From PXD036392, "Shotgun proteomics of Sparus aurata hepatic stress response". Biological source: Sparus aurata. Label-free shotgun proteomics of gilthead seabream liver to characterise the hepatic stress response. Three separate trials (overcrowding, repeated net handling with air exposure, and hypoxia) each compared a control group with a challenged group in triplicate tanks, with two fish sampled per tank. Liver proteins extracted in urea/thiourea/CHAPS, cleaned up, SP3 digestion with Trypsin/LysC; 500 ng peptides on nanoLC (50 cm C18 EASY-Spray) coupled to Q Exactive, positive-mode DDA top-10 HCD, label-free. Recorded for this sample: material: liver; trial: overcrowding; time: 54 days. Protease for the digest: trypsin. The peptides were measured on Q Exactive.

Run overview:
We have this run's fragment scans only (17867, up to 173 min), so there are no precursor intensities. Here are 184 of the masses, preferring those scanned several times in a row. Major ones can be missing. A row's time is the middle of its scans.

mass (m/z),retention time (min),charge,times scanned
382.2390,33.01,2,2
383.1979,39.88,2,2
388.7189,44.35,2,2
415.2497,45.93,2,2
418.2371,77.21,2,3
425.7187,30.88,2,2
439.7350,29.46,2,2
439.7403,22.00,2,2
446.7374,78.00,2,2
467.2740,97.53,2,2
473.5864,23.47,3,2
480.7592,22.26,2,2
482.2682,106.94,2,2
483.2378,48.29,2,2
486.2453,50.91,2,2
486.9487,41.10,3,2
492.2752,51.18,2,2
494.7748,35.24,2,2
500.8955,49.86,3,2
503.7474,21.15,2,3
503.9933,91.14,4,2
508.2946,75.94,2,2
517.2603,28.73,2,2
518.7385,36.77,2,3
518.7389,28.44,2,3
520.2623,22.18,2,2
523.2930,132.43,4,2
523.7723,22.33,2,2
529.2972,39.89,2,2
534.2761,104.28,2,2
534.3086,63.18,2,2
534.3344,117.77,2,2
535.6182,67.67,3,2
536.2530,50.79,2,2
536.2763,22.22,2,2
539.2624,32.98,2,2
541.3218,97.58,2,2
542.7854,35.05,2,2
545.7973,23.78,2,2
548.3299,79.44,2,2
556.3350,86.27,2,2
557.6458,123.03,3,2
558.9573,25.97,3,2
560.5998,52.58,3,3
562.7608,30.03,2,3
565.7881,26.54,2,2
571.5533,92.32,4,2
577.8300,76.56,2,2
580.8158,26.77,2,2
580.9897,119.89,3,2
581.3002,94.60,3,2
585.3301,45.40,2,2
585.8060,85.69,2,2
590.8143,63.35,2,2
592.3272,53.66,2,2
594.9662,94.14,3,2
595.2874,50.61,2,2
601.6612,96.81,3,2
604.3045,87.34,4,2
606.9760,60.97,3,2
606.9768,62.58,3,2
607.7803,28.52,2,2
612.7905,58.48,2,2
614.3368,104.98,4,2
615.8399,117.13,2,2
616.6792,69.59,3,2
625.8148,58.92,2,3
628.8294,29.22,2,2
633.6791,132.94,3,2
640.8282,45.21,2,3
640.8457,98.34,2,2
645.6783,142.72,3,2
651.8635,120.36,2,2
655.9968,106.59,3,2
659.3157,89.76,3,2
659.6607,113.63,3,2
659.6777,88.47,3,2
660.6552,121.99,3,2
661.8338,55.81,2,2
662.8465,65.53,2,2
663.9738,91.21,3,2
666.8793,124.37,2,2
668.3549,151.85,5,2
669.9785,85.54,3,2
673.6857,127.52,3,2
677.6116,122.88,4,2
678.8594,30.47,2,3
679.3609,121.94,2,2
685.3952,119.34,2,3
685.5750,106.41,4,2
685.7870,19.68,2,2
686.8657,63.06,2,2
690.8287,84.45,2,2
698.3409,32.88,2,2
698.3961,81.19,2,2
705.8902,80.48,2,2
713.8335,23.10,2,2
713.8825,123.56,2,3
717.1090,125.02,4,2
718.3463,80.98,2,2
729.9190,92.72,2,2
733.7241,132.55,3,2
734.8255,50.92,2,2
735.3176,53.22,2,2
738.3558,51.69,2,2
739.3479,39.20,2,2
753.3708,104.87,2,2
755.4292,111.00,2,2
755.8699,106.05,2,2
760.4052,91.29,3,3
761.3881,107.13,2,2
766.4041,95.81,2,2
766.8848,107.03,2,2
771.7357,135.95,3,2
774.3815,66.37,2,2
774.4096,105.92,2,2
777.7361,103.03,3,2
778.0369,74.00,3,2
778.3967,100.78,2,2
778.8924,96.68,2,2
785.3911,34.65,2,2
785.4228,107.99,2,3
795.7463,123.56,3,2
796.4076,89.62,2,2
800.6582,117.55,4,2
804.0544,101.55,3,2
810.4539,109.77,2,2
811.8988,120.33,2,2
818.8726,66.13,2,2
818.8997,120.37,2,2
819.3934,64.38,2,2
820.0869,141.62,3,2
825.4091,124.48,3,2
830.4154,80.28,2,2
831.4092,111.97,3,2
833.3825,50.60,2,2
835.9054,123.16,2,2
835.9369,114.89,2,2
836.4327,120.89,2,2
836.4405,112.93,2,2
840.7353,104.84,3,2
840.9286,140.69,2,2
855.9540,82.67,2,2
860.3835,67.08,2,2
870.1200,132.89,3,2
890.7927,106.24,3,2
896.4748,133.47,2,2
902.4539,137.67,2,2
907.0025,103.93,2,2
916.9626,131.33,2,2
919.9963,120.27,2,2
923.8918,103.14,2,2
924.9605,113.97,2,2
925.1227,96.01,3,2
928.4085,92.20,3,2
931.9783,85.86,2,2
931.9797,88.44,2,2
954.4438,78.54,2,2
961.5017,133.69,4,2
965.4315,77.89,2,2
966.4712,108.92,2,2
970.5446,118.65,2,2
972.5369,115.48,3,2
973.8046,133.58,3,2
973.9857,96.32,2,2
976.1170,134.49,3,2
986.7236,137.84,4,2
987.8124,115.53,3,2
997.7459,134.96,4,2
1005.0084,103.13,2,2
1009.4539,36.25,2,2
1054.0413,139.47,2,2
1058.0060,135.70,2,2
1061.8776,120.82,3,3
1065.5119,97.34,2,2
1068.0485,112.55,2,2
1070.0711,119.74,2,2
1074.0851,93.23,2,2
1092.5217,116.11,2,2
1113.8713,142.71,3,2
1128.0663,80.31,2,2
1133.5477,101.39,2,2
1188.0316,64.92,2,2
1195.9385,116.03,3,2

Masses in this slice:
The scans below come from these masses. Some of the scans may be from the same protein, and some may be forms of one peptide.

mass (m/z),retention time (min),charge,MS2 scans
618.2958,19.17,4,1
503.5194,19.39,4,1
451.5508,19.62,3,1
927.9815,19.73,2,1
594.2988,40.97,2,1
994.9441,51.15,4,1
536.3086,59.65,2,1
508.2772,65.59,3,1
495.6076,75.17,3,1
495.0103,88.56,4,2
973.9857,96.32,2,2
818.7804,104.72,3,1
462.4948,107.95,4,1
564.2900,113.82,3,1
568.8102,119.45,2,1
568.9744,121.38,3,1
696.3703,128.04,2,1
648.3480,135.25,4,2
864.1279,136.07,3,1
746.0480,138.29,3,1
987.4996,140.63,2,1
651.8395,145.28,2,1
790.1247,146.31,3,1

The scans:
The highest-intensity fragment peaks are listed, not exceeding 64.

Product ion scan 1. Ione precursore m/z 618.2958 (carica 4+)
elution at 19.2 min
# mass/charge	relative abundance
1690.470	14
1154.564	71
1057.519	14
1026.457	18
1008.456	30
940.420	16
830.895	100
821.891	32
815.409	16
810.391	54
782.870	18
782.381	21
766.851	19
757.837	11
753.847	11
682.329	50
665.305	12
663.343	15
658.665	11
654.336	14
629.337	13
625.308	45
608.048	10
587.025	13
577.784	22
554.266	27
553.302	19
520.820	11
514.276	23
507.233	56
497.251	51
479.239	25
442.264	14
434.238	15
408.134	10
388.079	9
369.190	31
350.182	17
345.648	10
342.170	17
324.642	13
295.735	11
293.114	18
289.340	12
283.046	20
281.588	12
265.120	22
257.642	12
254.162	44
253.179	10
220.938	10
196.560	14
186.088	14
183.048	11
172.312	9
Call: RPDQQGQPGSQHPGGQGEGRPGDK 0.99
From: SERPINE1 mRNA binding protein 1b (serbp1b, A0A671UR89)
Peak labels: 830.895 y17++, 1154.564 y12, 507.233 int PGSQH, 810.391 b7, 497.251 b4, 682.329 b6, 625.308 b5, 254.162 b2, 821.891 y17-H2O++, 369.190 b3, 554.266 y17+++, 479.239 b4-H2O, 577.784 y12++, 782.381 y16++, 815.409 y8, 1057.519 y11, 654.336 a6, 186.088 int QG, 629.337 y6, 665.305 b6-NH3

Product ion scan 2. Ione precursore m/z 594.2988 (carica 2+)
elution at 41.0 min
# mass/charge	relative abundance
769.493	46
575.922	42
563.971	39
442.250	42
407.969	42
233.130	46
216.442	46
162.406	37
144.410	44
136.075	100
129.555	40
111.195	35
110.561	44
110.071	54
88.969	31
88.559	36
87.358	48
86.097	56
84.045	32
Call: none found

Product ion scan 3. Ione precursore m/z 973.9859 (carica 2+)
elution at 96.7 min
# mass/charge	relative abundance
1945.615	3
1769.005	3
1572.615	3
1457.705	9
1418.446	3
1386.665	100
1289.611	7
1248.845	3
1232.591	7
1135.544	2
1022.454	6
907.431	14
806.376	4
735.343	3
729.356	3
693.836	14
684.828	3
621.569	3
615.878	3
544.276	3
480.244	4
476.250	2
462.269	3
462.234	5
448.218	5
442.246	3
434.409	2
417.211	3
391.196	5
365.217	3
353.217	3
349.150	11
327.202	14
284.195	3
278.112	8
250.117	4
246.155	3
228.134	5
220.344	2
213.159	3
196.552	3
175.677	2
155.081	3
Call: VLNYAPGPLDTAMQTEAR 0.99
From: Sepiapterin reductase (SPR, A0A671YBV4)
Peak labels: 1386.665 y13, 693.836 y13++, 907.431 y8, 327.202 b3, 349.150 int NYA, 1457.705 y14, 278.112 int NY, 1289.611 y12, 1232.591 y11, 1022.454 y9, 228.134 int LN, 462.234 int LNYA, 391.196 int LNY, 250.117 int NY-CO, 480.244 int PGPLD, 806.376 y7, 213.159 b2, 365.217 int PGPL, 544.276 b5-NH3, 684.828 y13-H2O++, 246.155 y2, 735.343 y6, 729.356 y14++, 155.081 int PG, 476.250 y4, 1135.544 y10

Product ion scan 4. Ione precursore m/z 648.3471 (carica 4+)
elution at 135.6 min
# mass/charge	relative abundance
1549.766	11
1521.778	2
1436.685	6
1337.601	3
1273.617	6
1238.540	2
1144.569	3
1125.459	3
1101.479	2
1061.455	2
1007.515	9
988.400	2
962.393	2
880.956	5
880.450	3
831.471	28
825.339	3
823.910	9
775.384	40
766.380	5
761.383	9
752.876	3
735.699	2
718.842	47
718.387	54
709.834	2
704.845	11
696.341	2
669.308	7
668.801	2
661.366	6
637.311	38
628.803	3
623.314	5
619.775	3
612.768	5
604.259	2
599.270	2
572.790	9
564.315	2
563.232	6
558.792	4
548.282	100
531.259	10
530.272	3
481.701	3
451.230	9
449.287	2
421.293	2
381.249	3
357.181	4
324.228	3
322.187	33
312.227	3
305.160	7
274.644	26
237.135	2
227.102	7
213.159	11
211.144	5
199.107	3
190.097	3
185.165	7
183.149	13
Call: VIVHDDTLNHEYLPILGLPEFR 0.99
From: Aspartate aminotransferase (GOT1, A0A671W439)
Peak labels: 548.282 y4, 718.387 y6, 718.842 b12++, 775.384 b13++, 637.311 b11++, 322.187 y2, 831.471 y7, 274.644 y4++, 183.149 int LP-CO, 1549.766 b13, 213.159 b2, 531.259 y4-NH3, 823.910 b14++, 1007.515 b9, 572.790 b10++, 451.230 y3, 185.165 a2, 227.102 int PE, 305.160 y2-NH3, 1273.617 b11, 661.366 y5, 1436.685 b12, 211.144 int LP, 766.380 b13-H2O++, 880.956 b15++ isotope, 199.107 int PE-CO, 530.272 y4-H2O, 312.227 b3, 324.228 int LPI, 628.803 b11-NH3++, 880.450 b15++, 1144.569 b10, 381.249 int PILG, 709.834 b12-H2O++, 237.135 int VH, 449.287 b4, 564.315 b5, 421.293 a4

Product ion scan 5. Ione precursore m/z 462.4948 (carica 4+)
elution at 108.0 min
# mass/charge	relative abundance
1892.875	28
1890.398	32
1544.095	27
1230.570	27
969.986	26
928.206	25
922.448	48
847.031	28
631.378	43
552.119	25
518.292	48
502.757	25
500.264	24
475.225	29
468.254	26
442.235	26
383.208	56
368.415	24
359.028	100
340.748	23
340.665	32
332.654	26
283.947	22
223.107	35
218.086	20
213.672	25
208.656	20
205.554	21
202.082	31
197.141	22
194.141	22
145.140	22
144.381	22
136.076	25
Call: RGHTNNLEFFLSNIGK 0.90
From: Fatty acid synthase (FASN, A0A671VHI1)
Peak labels: 518.292 y5, 922.448 b8, 631.378 y6, 340.665 b6++

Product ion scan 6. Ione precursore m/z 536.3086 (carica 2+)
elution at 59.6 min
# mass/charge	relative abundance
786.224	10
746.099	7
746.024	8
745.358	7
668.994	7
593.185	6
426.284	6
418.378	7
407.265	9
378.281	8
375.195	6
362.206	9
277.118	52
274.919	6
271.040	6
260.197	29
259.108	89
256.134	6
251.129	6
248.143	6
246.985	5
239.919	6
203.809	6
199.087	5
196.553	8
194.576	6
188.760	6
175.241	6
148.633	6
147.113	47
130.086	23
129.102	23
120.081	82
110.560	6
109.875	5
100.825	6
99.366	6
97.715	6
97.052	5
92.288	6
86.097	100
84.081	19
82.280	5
Call: unidentified

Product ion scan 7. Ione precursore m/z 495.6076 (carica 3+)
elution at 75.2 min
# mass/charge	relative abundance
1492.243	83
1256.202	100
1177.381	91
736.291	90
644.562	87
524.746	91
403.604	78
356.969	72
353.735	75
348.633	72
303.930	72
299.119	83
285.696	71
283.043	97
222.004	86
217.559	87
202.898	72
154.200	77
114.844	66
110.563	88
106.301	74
Call: EIGENVHIYLIGK 0.45
From: Kelch repeat and BTB (POZ) domain containing 4 (KBTBD4, A0A671WC96), if the peptide is right
Peak labels: 353.735 y6++

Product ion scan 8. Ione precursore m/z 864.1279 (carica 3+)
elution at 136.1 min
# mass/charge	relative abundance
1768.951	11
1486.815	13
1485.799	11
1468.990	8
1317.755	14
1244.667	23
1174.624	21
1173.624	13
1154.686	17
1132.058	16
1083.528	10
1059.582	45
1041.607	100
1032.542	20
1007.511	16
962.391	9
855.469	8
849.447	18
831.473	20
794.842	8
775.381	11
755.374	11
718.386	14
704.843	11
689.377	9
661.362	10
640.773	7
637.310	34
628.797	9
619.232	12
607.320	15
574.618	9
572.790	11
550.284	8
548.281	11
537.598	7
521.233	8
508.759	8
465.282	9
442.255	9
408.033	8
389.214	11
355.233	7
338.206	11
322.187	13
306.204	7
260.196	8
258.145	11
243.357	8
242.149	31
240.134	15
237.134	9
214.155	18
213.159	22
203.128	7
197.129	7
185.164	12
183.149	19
Same neutral mass as scan 4, in a different charge state and at about the same time. Shared peaks include scan 4's b10++, b11++, b13++, y2, y4, y5, y6 and y7.
Call: VIVHDDTLNHEYLPILGLPEFR 0.99
From: Aspartate aminotransferase (GOT1, A0A671W439)
Peak labels: 1041.607 y9, 637.310 b11++, 213.159 b2, 831.473 y7, 849.447 y14++, 1154.686 y10, 1007.511 b9, 718.386 y6, 1317.755 y11, 322.187 y2, 185.164 a2, 775.381 b13++, 548.281 y4, 572.790 b10++, 661.362 y5, 628.797 b11-NH3++

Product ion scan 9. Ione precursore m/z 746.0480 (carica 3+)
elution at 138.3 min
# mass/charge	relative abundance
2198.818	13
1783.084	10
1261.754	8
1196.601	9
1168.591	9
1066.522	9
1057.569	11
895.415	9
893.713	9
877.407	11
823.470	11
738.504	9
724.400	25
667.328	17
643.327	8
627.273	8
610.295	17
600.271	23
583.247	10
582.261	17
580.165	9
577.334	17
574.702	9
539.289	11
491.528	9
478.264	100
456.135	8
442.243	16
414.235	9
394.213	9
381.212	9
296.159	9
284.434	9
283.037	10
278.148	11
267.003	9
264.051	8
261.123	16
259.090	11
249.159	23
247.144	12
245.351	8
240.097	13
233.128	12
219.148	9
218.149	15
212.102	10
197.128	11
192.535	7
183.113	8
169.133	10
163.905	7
Call: QQQQSPPTLEEFVFVPYAK 0.90
From: Fatty acid synthase (FASN, A0A671VHI1)
Peak labels: 478.264 y4, 724.400 y6, 600.271 b5, 582.261 b5-H2O, 667.328 int PPTLEE, 577.334 y5, 218.149 y2, 240.097 b2-NH3, 877.407 b8-H2O, 823.470 y7, 278.148 int PPT-H2O, 583.247 b5-NH3, 296.159 int PPT, 381.212 y3, 394.213 int FVF, 895.415 b8

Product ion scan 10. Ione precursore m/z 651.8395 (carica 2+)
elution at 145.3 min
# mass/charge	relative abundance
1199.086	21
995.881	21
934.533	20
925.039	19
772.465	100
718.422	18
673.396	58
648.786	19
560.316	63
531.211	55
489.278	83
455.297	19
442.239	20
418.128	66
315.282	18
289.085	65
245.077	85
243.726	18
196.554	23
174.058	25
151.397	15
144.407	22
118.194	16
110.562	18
Call: (ac)-MDEIVIAGISGR 0.99
From: Fatty acid synthase (FASN, A0A671VHI1)
Peak labels: 772.465 y8, 245.077 int DE, 489.278 y5, 418.128 b3, 289.085 b2, 560.316 y6, 673.396 y7, 531.211 b4, 174.058 b1

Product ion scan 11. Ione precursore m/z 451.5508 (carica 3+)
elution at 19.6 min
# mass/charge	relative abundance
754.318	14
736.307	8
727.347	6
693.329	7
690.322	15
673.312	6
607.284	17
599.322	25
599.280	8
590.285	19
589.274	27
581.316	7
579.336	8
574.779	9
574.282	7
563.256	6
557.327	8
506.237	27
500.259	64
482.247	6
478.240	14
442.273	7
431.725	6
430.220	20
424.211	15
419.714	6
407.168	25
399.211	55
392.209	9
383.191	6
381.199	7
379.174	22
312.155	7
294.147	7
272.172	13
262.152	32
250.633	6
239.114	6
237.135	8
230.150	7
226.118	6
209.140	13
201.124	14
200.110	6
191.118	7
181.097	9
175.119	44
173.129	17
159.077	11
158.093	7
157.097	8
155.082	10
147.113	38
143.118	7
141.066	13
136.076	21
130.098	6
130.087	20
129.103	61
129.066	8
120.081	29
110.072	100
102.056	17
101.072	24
Call: (pyro)-QGTHVTM(ox)VTHSR 0.99
From: Pyruvate dehydrogenase E1 component subunit beta (PDHB, A0A671XX00)
Peak labels: 110.072 imm. H, 500.259 y4, 399.211 y3, 175.119 y1, 262.152 y2, 506.237 b5, 589.274 b6-H2O, 407.168 b4, 599.322 y5, 101.072 imm. Q, 379.174 a4, 430.220 p-CH4SO+++, 607.284 b6, 173.129 int VT-CO, 690.322 b7-CH4SO, 424.211 y7++, 201.124 int VT, 754.318 b7, 478.240 a5, 141.066 a2, 209.140 int HV-CO, 159.077 int GT, 392.209 y7-CH4SO++, 736.307 b7-H2O, 237.135 int HV, 581.316 y5-H2O, 158.093 y1-NH3, 381.199 y3-H2O, 200.110 y3++, 482.247 y4-H2O, 239.114 int TH, 250.633 y4++

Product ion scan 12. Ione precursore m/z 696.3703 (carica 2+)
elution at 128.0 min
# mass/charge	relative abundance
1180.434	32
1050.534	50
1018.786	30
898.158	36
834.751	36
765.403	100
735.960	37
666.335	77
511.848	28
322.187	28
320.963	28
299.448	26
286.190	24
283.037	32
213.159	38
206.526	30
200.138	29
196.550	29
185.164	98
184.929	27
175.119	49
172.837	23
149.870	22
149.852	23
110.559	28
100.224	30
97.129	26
Call: VLEGDLVMNVFR 0.99
From: Fatty acid synthase (FASN, A0A671VHI1)
Peak labels: 765.403 y6, 185.164 a2, 666.335 y5, 1050.534 y9, 175.119 y1, 213.159 b2, 322.187 y2

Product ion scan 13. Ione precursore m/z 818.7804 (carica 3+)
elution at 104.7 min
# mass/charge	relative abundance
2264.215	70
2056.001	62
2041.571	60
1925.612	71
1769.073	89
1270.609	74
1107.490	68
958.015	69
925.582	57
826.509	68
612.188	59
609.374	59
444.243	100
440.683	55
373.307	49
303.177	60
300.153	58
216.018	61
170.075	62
Call: GIVGVNSFGFGGSNVHVILRPAEK 0.60
From: Fatty acid synthase (FASN, A0A671VHI1), if the peptide is right
Peak labels: 444.243 y4, 958.015 y18++, 826.509 y7, 925.582 y8

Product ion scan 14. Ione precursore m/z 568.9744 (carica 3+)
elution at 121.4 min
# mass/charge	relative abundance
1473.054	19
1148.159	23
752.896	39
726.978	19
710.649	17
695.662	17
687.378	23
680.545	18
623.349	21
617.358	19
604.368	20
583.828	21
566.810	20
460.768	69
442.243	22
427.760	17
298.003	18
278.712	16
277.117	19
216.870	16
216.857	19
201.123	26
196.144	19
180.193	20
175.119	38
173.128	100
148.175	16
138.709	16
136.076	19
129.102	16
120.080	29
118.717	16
Call: SLMQLPDFRESILR 0.99
From: Fatty acid synthase (FASN, A0A671VHI1)
Peak labels: 173.128 a2, 460.768 y7++, 752.896 y12++, 175.119 y1, 120.080 imm. F, 201.123 b2, 687.378 y11++, 623.349 y10++, 566.810 y9++, 617.358 y5

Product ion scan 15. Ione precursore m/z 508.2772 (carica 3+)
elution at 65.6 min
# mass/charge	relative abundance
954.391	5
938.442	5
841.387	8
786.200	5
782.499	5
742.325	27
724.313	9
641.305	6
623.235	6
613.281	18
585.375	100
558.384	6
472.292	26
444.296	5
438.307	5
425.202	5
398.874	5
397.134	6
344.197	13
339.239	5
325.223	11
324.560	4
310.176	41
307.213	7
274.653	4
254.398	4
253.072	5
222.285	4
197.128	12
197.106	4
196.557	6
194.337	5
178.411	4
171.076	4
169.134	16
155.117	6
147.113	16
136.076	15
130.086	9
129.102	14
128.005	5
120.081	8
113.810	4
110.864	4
Call: KPVFLPVESTDYK 0.99
From: Fatty acid synthase (FASN, A0A671VHI1)
Peak labels: 585.375 b5, 310.176 y2, 742.325 y6, 472.292 b4, 613.281 y5, 147.113 y1, 169.134 int PV-CO, 136.076 imm. Y, 129.102 y1-H2O, 344.197 int PVF, 197.128 int PV, 325.223 b3, 130.086 y1-NH3, 724.313 y6-H2O, 120.081 imm. F, 841.387 y7, 307.213 b3-H2O, 444.296 a4, 425.202 y3, 938.442 y8

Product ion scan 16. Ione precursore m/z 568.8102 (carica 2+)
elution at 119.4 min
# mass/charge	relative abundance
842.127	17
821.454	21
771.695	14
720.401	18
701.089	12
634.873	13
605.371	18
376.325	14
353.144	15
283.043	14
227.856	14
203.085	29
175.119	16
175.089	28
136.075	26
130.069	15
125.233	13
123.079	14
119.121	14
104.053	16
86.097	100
Call: MALTDGLLFR 0.99
From: Persulfide dioxygenase ETHE1, mitochondrial (ETHE1, A0A671Y3J4)
Peak labels: 86.097 imm. L/I, 203.085 b2, 175.089 a2, 821.454 y7, 720.401 y6, 605.371 y5, 104.053 imm. M, 175.119 y1

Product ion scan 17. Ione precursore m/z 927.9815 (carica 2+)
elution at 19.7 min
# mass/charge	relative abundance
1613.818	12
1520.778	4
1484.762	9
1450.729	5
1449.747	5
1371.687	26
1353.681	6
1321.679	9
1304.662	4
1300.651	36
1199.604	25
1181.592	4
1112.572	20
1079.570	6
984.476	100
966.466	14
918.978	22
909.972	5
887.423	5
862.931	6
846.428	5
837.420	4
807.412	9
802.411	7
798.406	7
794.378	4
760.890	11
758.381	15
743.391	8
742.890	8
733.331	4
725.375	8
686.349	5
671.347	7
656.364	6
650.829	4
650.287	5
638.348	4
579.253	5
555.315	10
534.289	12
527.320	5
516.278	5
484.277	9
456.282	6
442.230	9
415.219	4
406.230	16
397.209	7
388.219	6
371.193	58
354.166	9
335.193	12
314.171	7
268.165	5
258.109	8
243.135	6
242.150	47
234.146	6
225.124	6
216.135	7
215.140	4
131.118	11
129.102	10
Call: LQELATSKPESHQATSK 0.99
From: Fatty acid synthase (FASN, A0A671VHI1)
Peak labels: 984.476 y9, 371.193 b3, 242.150 b2, 1300.651 y12, 1371.687 y13, 1199.604 y11, 918.978 p-H2O++, 1112.572 y10, 406.230 y4, 758.381 y7, 966.466 y9-H2O, 1613.818 y15, 534.289 y5, 335.193 y3, 760.890 b14++, 555.315 b5, 129.102 y1-H2O, 807.412 y15++, 354.166 b3-NH3, 1484.762 y14, 442.230 int QELA, 484.277 b4, 1321.679 b12, 725.375 b13++, 258.109 int QE, 743.391 b7, 742.890 y14++, 802.411 b15-H2O++, 314.171 int ELA, 671.347 y6, 216.135 y2-H2O, 798.406 y15-H2O++, 456.282 a4, 656.364 b6, 225.124 b2-NH3, 1353.681 y13-H2O, 243.135 int EL, 388.219 y4-H2O, 1079.570 b10-H2O, 234.146 y2, 862.931 y16-NH3++, 527.320 a5, 1449.747 b13, 579.253 int PESHQ, 887.423 y8, 650.287 int PESHQA, 686.349 y13++, 516.278 y5-H2O, 415.219 int ELAT, 1181.592 y11-H2O, 638.348 b6-H2O, 1520.778 b14, 650.829 y12++, 215.140 int EL-CO, 1304.662 b12-NH3

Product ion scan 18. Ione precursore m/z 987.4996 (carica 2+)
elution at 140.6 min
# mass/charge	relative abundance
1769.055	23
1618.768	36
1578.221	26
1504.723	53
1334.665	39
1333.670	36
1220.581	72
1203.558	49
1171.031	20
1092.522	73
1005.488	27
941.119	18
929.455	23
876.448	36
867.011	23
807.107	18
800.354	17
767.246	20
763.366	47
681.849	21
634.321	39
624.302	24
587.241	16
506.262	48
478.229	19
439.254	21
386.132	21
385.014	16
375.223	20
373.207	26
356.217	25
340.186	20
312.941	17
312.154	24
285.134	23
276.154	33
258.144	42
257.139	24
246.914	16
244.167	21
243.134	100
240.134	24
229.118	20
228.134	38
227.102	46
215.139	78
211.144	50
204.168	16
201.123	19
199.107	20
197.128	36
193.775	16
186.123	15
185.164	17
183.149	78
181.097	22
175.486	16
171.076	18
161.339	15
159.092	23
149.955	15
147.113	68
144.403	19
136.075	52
Call: LELNGNLQSELEQMVEK 0.99
From: Fatty acid synthase (FASN, A0A671VHI1)
Peak labels: 243.134 b2, 215.139 a2, 1092.522 y9, 1220.581 y10, 147.113 y1, 1504.723 y13, 1203.558 y10-NH3, 506.262 y4, 763.366 y6, 258.144 y2-H2O, 634.321 y5, 1334.665 y11 isotope, 228.134 int LN, 1333.670 y11, 876.448 y7, 1618.768 y14, 276.154 y2, 1005.488 y8, 356.217 b3, 624.302 b6-NH3, 229.118 int VE, 375.223 y3, 201.123 int VE-CO

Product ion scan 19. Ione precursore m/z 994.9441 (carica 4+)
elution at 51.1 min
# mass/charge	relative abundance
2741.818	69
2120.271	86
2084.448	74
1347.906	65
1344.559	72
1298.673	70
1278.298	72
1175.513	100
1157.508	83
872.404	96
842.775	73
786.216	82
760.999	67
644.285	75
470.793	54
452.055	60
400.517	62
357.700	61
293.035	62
Call: no confident match

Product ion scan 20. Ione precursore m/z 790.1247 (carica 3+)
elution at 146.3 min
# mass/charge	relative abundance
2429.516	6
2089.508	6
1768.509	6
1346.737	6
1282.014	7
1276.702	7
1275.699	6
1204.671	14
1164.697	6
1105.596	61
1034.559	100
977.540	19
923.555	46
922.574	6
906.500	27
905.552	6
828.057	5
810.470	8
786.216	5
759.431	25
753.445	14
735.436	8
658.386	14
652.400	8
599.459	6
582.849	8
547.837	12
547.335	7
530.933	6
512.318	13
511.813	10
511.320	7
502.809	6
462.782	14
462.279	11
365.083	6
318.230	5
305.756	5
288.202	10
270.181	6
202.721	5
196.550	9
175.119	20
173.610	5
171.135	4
Call: ELKPTAIIGVAAVAGAFTEQIIR 0.98
From: Malic enzyme (ME1, A0A671WEK4)
Peak labels: 1034.559 y9, 1105.596 y10, 923.555 b9, 906.500 y7, 759.431 y6, 175.119 y1, 977.540 y8, 658.386 y5, 753.445 b7, 1204.671 y11, 512.318 y4-NH3, 462.279 b9++, 511.813 b10++, 288.202 y2, 735.436 b7-H2O, 582.849 b12++, 547.335 b11++, 1276.702 y12 isotope, 905.552 b9-H2O, 1164.697 b12, 502.809 b10-H2O++, 1346.737 y13, 1275.699 y12, 270.181 int IGV

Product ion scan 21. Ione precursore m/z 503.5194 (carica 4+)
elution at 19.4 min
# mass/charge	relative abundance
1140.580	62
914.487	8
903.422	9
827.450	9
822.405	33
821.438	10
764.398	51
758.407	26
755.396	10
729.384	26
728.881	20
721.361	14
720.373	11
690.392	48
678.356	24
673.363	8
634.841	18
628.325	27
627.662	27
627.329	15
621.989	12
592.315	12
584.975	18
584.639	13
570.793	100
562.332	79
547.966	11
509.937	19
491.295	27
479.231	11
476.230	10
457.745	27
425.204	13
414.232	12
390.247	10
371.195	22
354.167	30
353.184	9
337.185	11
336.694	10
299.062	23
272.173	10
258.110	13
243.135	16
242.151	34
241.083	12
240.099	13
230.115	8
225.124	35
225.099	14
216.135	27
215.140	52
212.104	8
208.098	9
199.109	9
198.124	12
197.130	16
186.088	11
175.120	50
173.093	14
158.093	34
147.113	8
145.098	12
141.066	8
Compared with scan 17, this peptide measures about 156.10 Da heavier. Recurring here: scan 17's b2 and b3. Shifted by that mass: that scan's y2 to 390.247 (y3 here), y3 to 491.295 (y4 here), y4 to 562.332 (y5 here), y5 to 690.392 (y6 here), y6 to 827.450 (y7 here).
Call: LQELATSKPESHQATSKR 0.99
From: Fatty acid synthase (FASN, A0A671VHI1)
Peak labels: 570.793 y10++, 562.332 y5, 1140.580 y10, 215.140 int EL-CO, 764.398 y14++, 175.120 y1, 690.392 y6, 225.124 b2-NH3, 158.093 y1-NH3, 242.151 b2, 354.167 b3-NH3, 491.295 y4, 457.745 y8++, 216.135 int SK, 729.384 y13++ isotope, 678.356 y12++, 371.195 b3, 728.881 y13++, 509.937 y14+++, 634.841 y11++, 243.135 int EL, 173.093 int AT, 225.099 int SH, 240.099 int QE-H2O, 258.110 int QE, 198.124 int SK-H2O, 145.098 int AT-CO, 414.232 y7++, 337.185 y6-NH3++, 720.373 y13-NH3++, 755.396 y14-H2O++, 336.694 y6-H2O++, 390.247 y3, 353.184 b3-H2O, 827.450 y7, 914.487 y8, 673.363 y6-NH3, 230.115 int QE-CO

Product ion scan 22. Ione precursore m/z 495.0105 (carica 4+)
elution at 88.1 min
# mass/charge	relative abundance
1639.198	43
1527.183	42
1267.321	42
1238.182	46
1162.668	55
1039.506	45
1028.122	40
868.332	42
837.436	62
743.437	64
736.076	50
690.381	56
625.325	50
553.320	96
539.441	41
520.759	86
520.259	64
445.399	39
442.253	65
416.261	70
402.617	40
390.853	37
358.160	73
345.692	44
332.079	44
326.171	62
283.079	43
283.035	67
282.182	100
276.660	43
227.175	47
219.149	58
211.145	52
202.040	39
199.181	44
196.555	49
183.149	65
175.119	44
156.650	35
Call: VSILEDAPLDSFHHQIR 0.90
From: Fatty acid synthase (FASN, A0A671VHI1)
Peak labels: 282.182 b3-H2O, 553.320 y4, 358.160 int LED, 416.261 y3, 520.259 y8++, 326.171 int PLD, 690.381 y5, 625.325 y10++, 1039.506 y8, 345.692 y5++, 175.119 y1

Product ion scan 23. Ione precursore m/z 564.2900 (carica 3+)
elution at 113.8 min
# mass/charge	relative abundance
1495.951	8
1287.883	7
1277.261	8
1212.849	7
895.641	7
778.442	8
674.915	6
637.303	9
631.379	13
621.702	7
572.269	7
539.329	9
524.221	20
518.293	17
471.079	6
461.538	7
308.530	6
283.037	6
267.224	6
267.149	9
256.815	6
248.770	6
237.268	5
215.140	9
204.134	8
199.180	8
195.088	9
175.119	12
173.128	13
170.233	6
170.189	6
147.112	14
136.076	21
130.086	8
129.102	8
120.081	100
Call: GHTNNLEFFLSNIGK 0.99
From: Fatty acid synthase (FASN, A0A671VHI1)
Peak labels: 120.081 imm. F, 524.221 b5, 518.293 y5, 147.112 y1, 631.379 y6, 637.303 b6, 195.088 b2, 129.102 y1-H2O, 778.442 y7, 130.086 y1-NH3, 204.134 y2

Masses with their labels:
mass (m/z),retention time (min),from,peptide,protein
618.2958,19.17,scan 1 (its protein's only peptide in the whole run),RPDQQGQPGSQHPGGQGEGRPGDK,serbp1b (rests on one peptide)
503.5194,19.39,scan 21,LQELATSKPESHQATSKR,FASN
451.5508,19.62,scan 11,(pyro)-QGTHVTM(ox)VTHSR,PDHB
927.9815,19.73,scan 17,LQELATSKPESHQATSK,FASN
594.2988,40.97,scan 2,unassigned,-
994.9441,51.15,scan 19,unassigned,-
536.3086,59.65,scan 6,unassigned,-
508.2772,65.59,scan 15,KPVFLPVESTDYK,FASN
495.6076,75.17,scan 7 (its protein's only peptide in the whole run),EIGENVHIYLIGK (only a guess),"KBTBD4, if the peptide is right (rests on one peptide)"
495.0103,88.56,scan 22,VSILEDAPLDSFHHQIR,FASN
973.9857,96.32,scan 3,VLNYAPGPLDTAMQTEAR,SPR
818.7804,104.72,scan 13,GIVGVNSFGFGGSNVHVILRPAEK (uncertain),"FASN, if the peptide is right"
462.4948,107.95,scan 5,RGHTNNLEFFLSNIGK,FASN
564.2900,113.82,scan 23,GHTNNLEFFLSNIGK,FASN
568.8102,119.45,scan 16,MALTDGLLFR,ETHE1
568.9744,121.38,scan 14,SLMQLPDFRESILR,FASN
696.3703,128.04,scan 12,VLEGDLVMNVFR,FASN
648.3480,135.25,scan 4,VIVHDDTLNHEYLPILGLPEFR,GOT1
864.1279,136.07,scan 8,VIVHDDTLNHEYLPILGLPEFR,GOT1
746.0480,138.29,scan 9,QQQQSPPTLEEFVFVPYAK,FASN
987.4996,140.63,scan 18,LELNGNLQSELEQMVEK,FASN
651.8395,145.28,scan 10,(ac)-MDEIVIAGISGR,FASN
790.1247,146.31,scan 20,ELKPTAIIGVAAVAGAFTEQIIR,ME1

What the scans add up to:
- Scans 5, 9, 10, 12, 14, 15, 17, 18, 21, 22 and 23: 11 peptides of Fatty acid synthase (FASN, A0A671VHI1). These scans cover residues 1-12, 509-522, 787-802, 959-975, 1110-1128, 1196-1212, 1424-1436, 1507-1518 and 2196-2213 of its 2513 residues. Scan 13 may belong here too.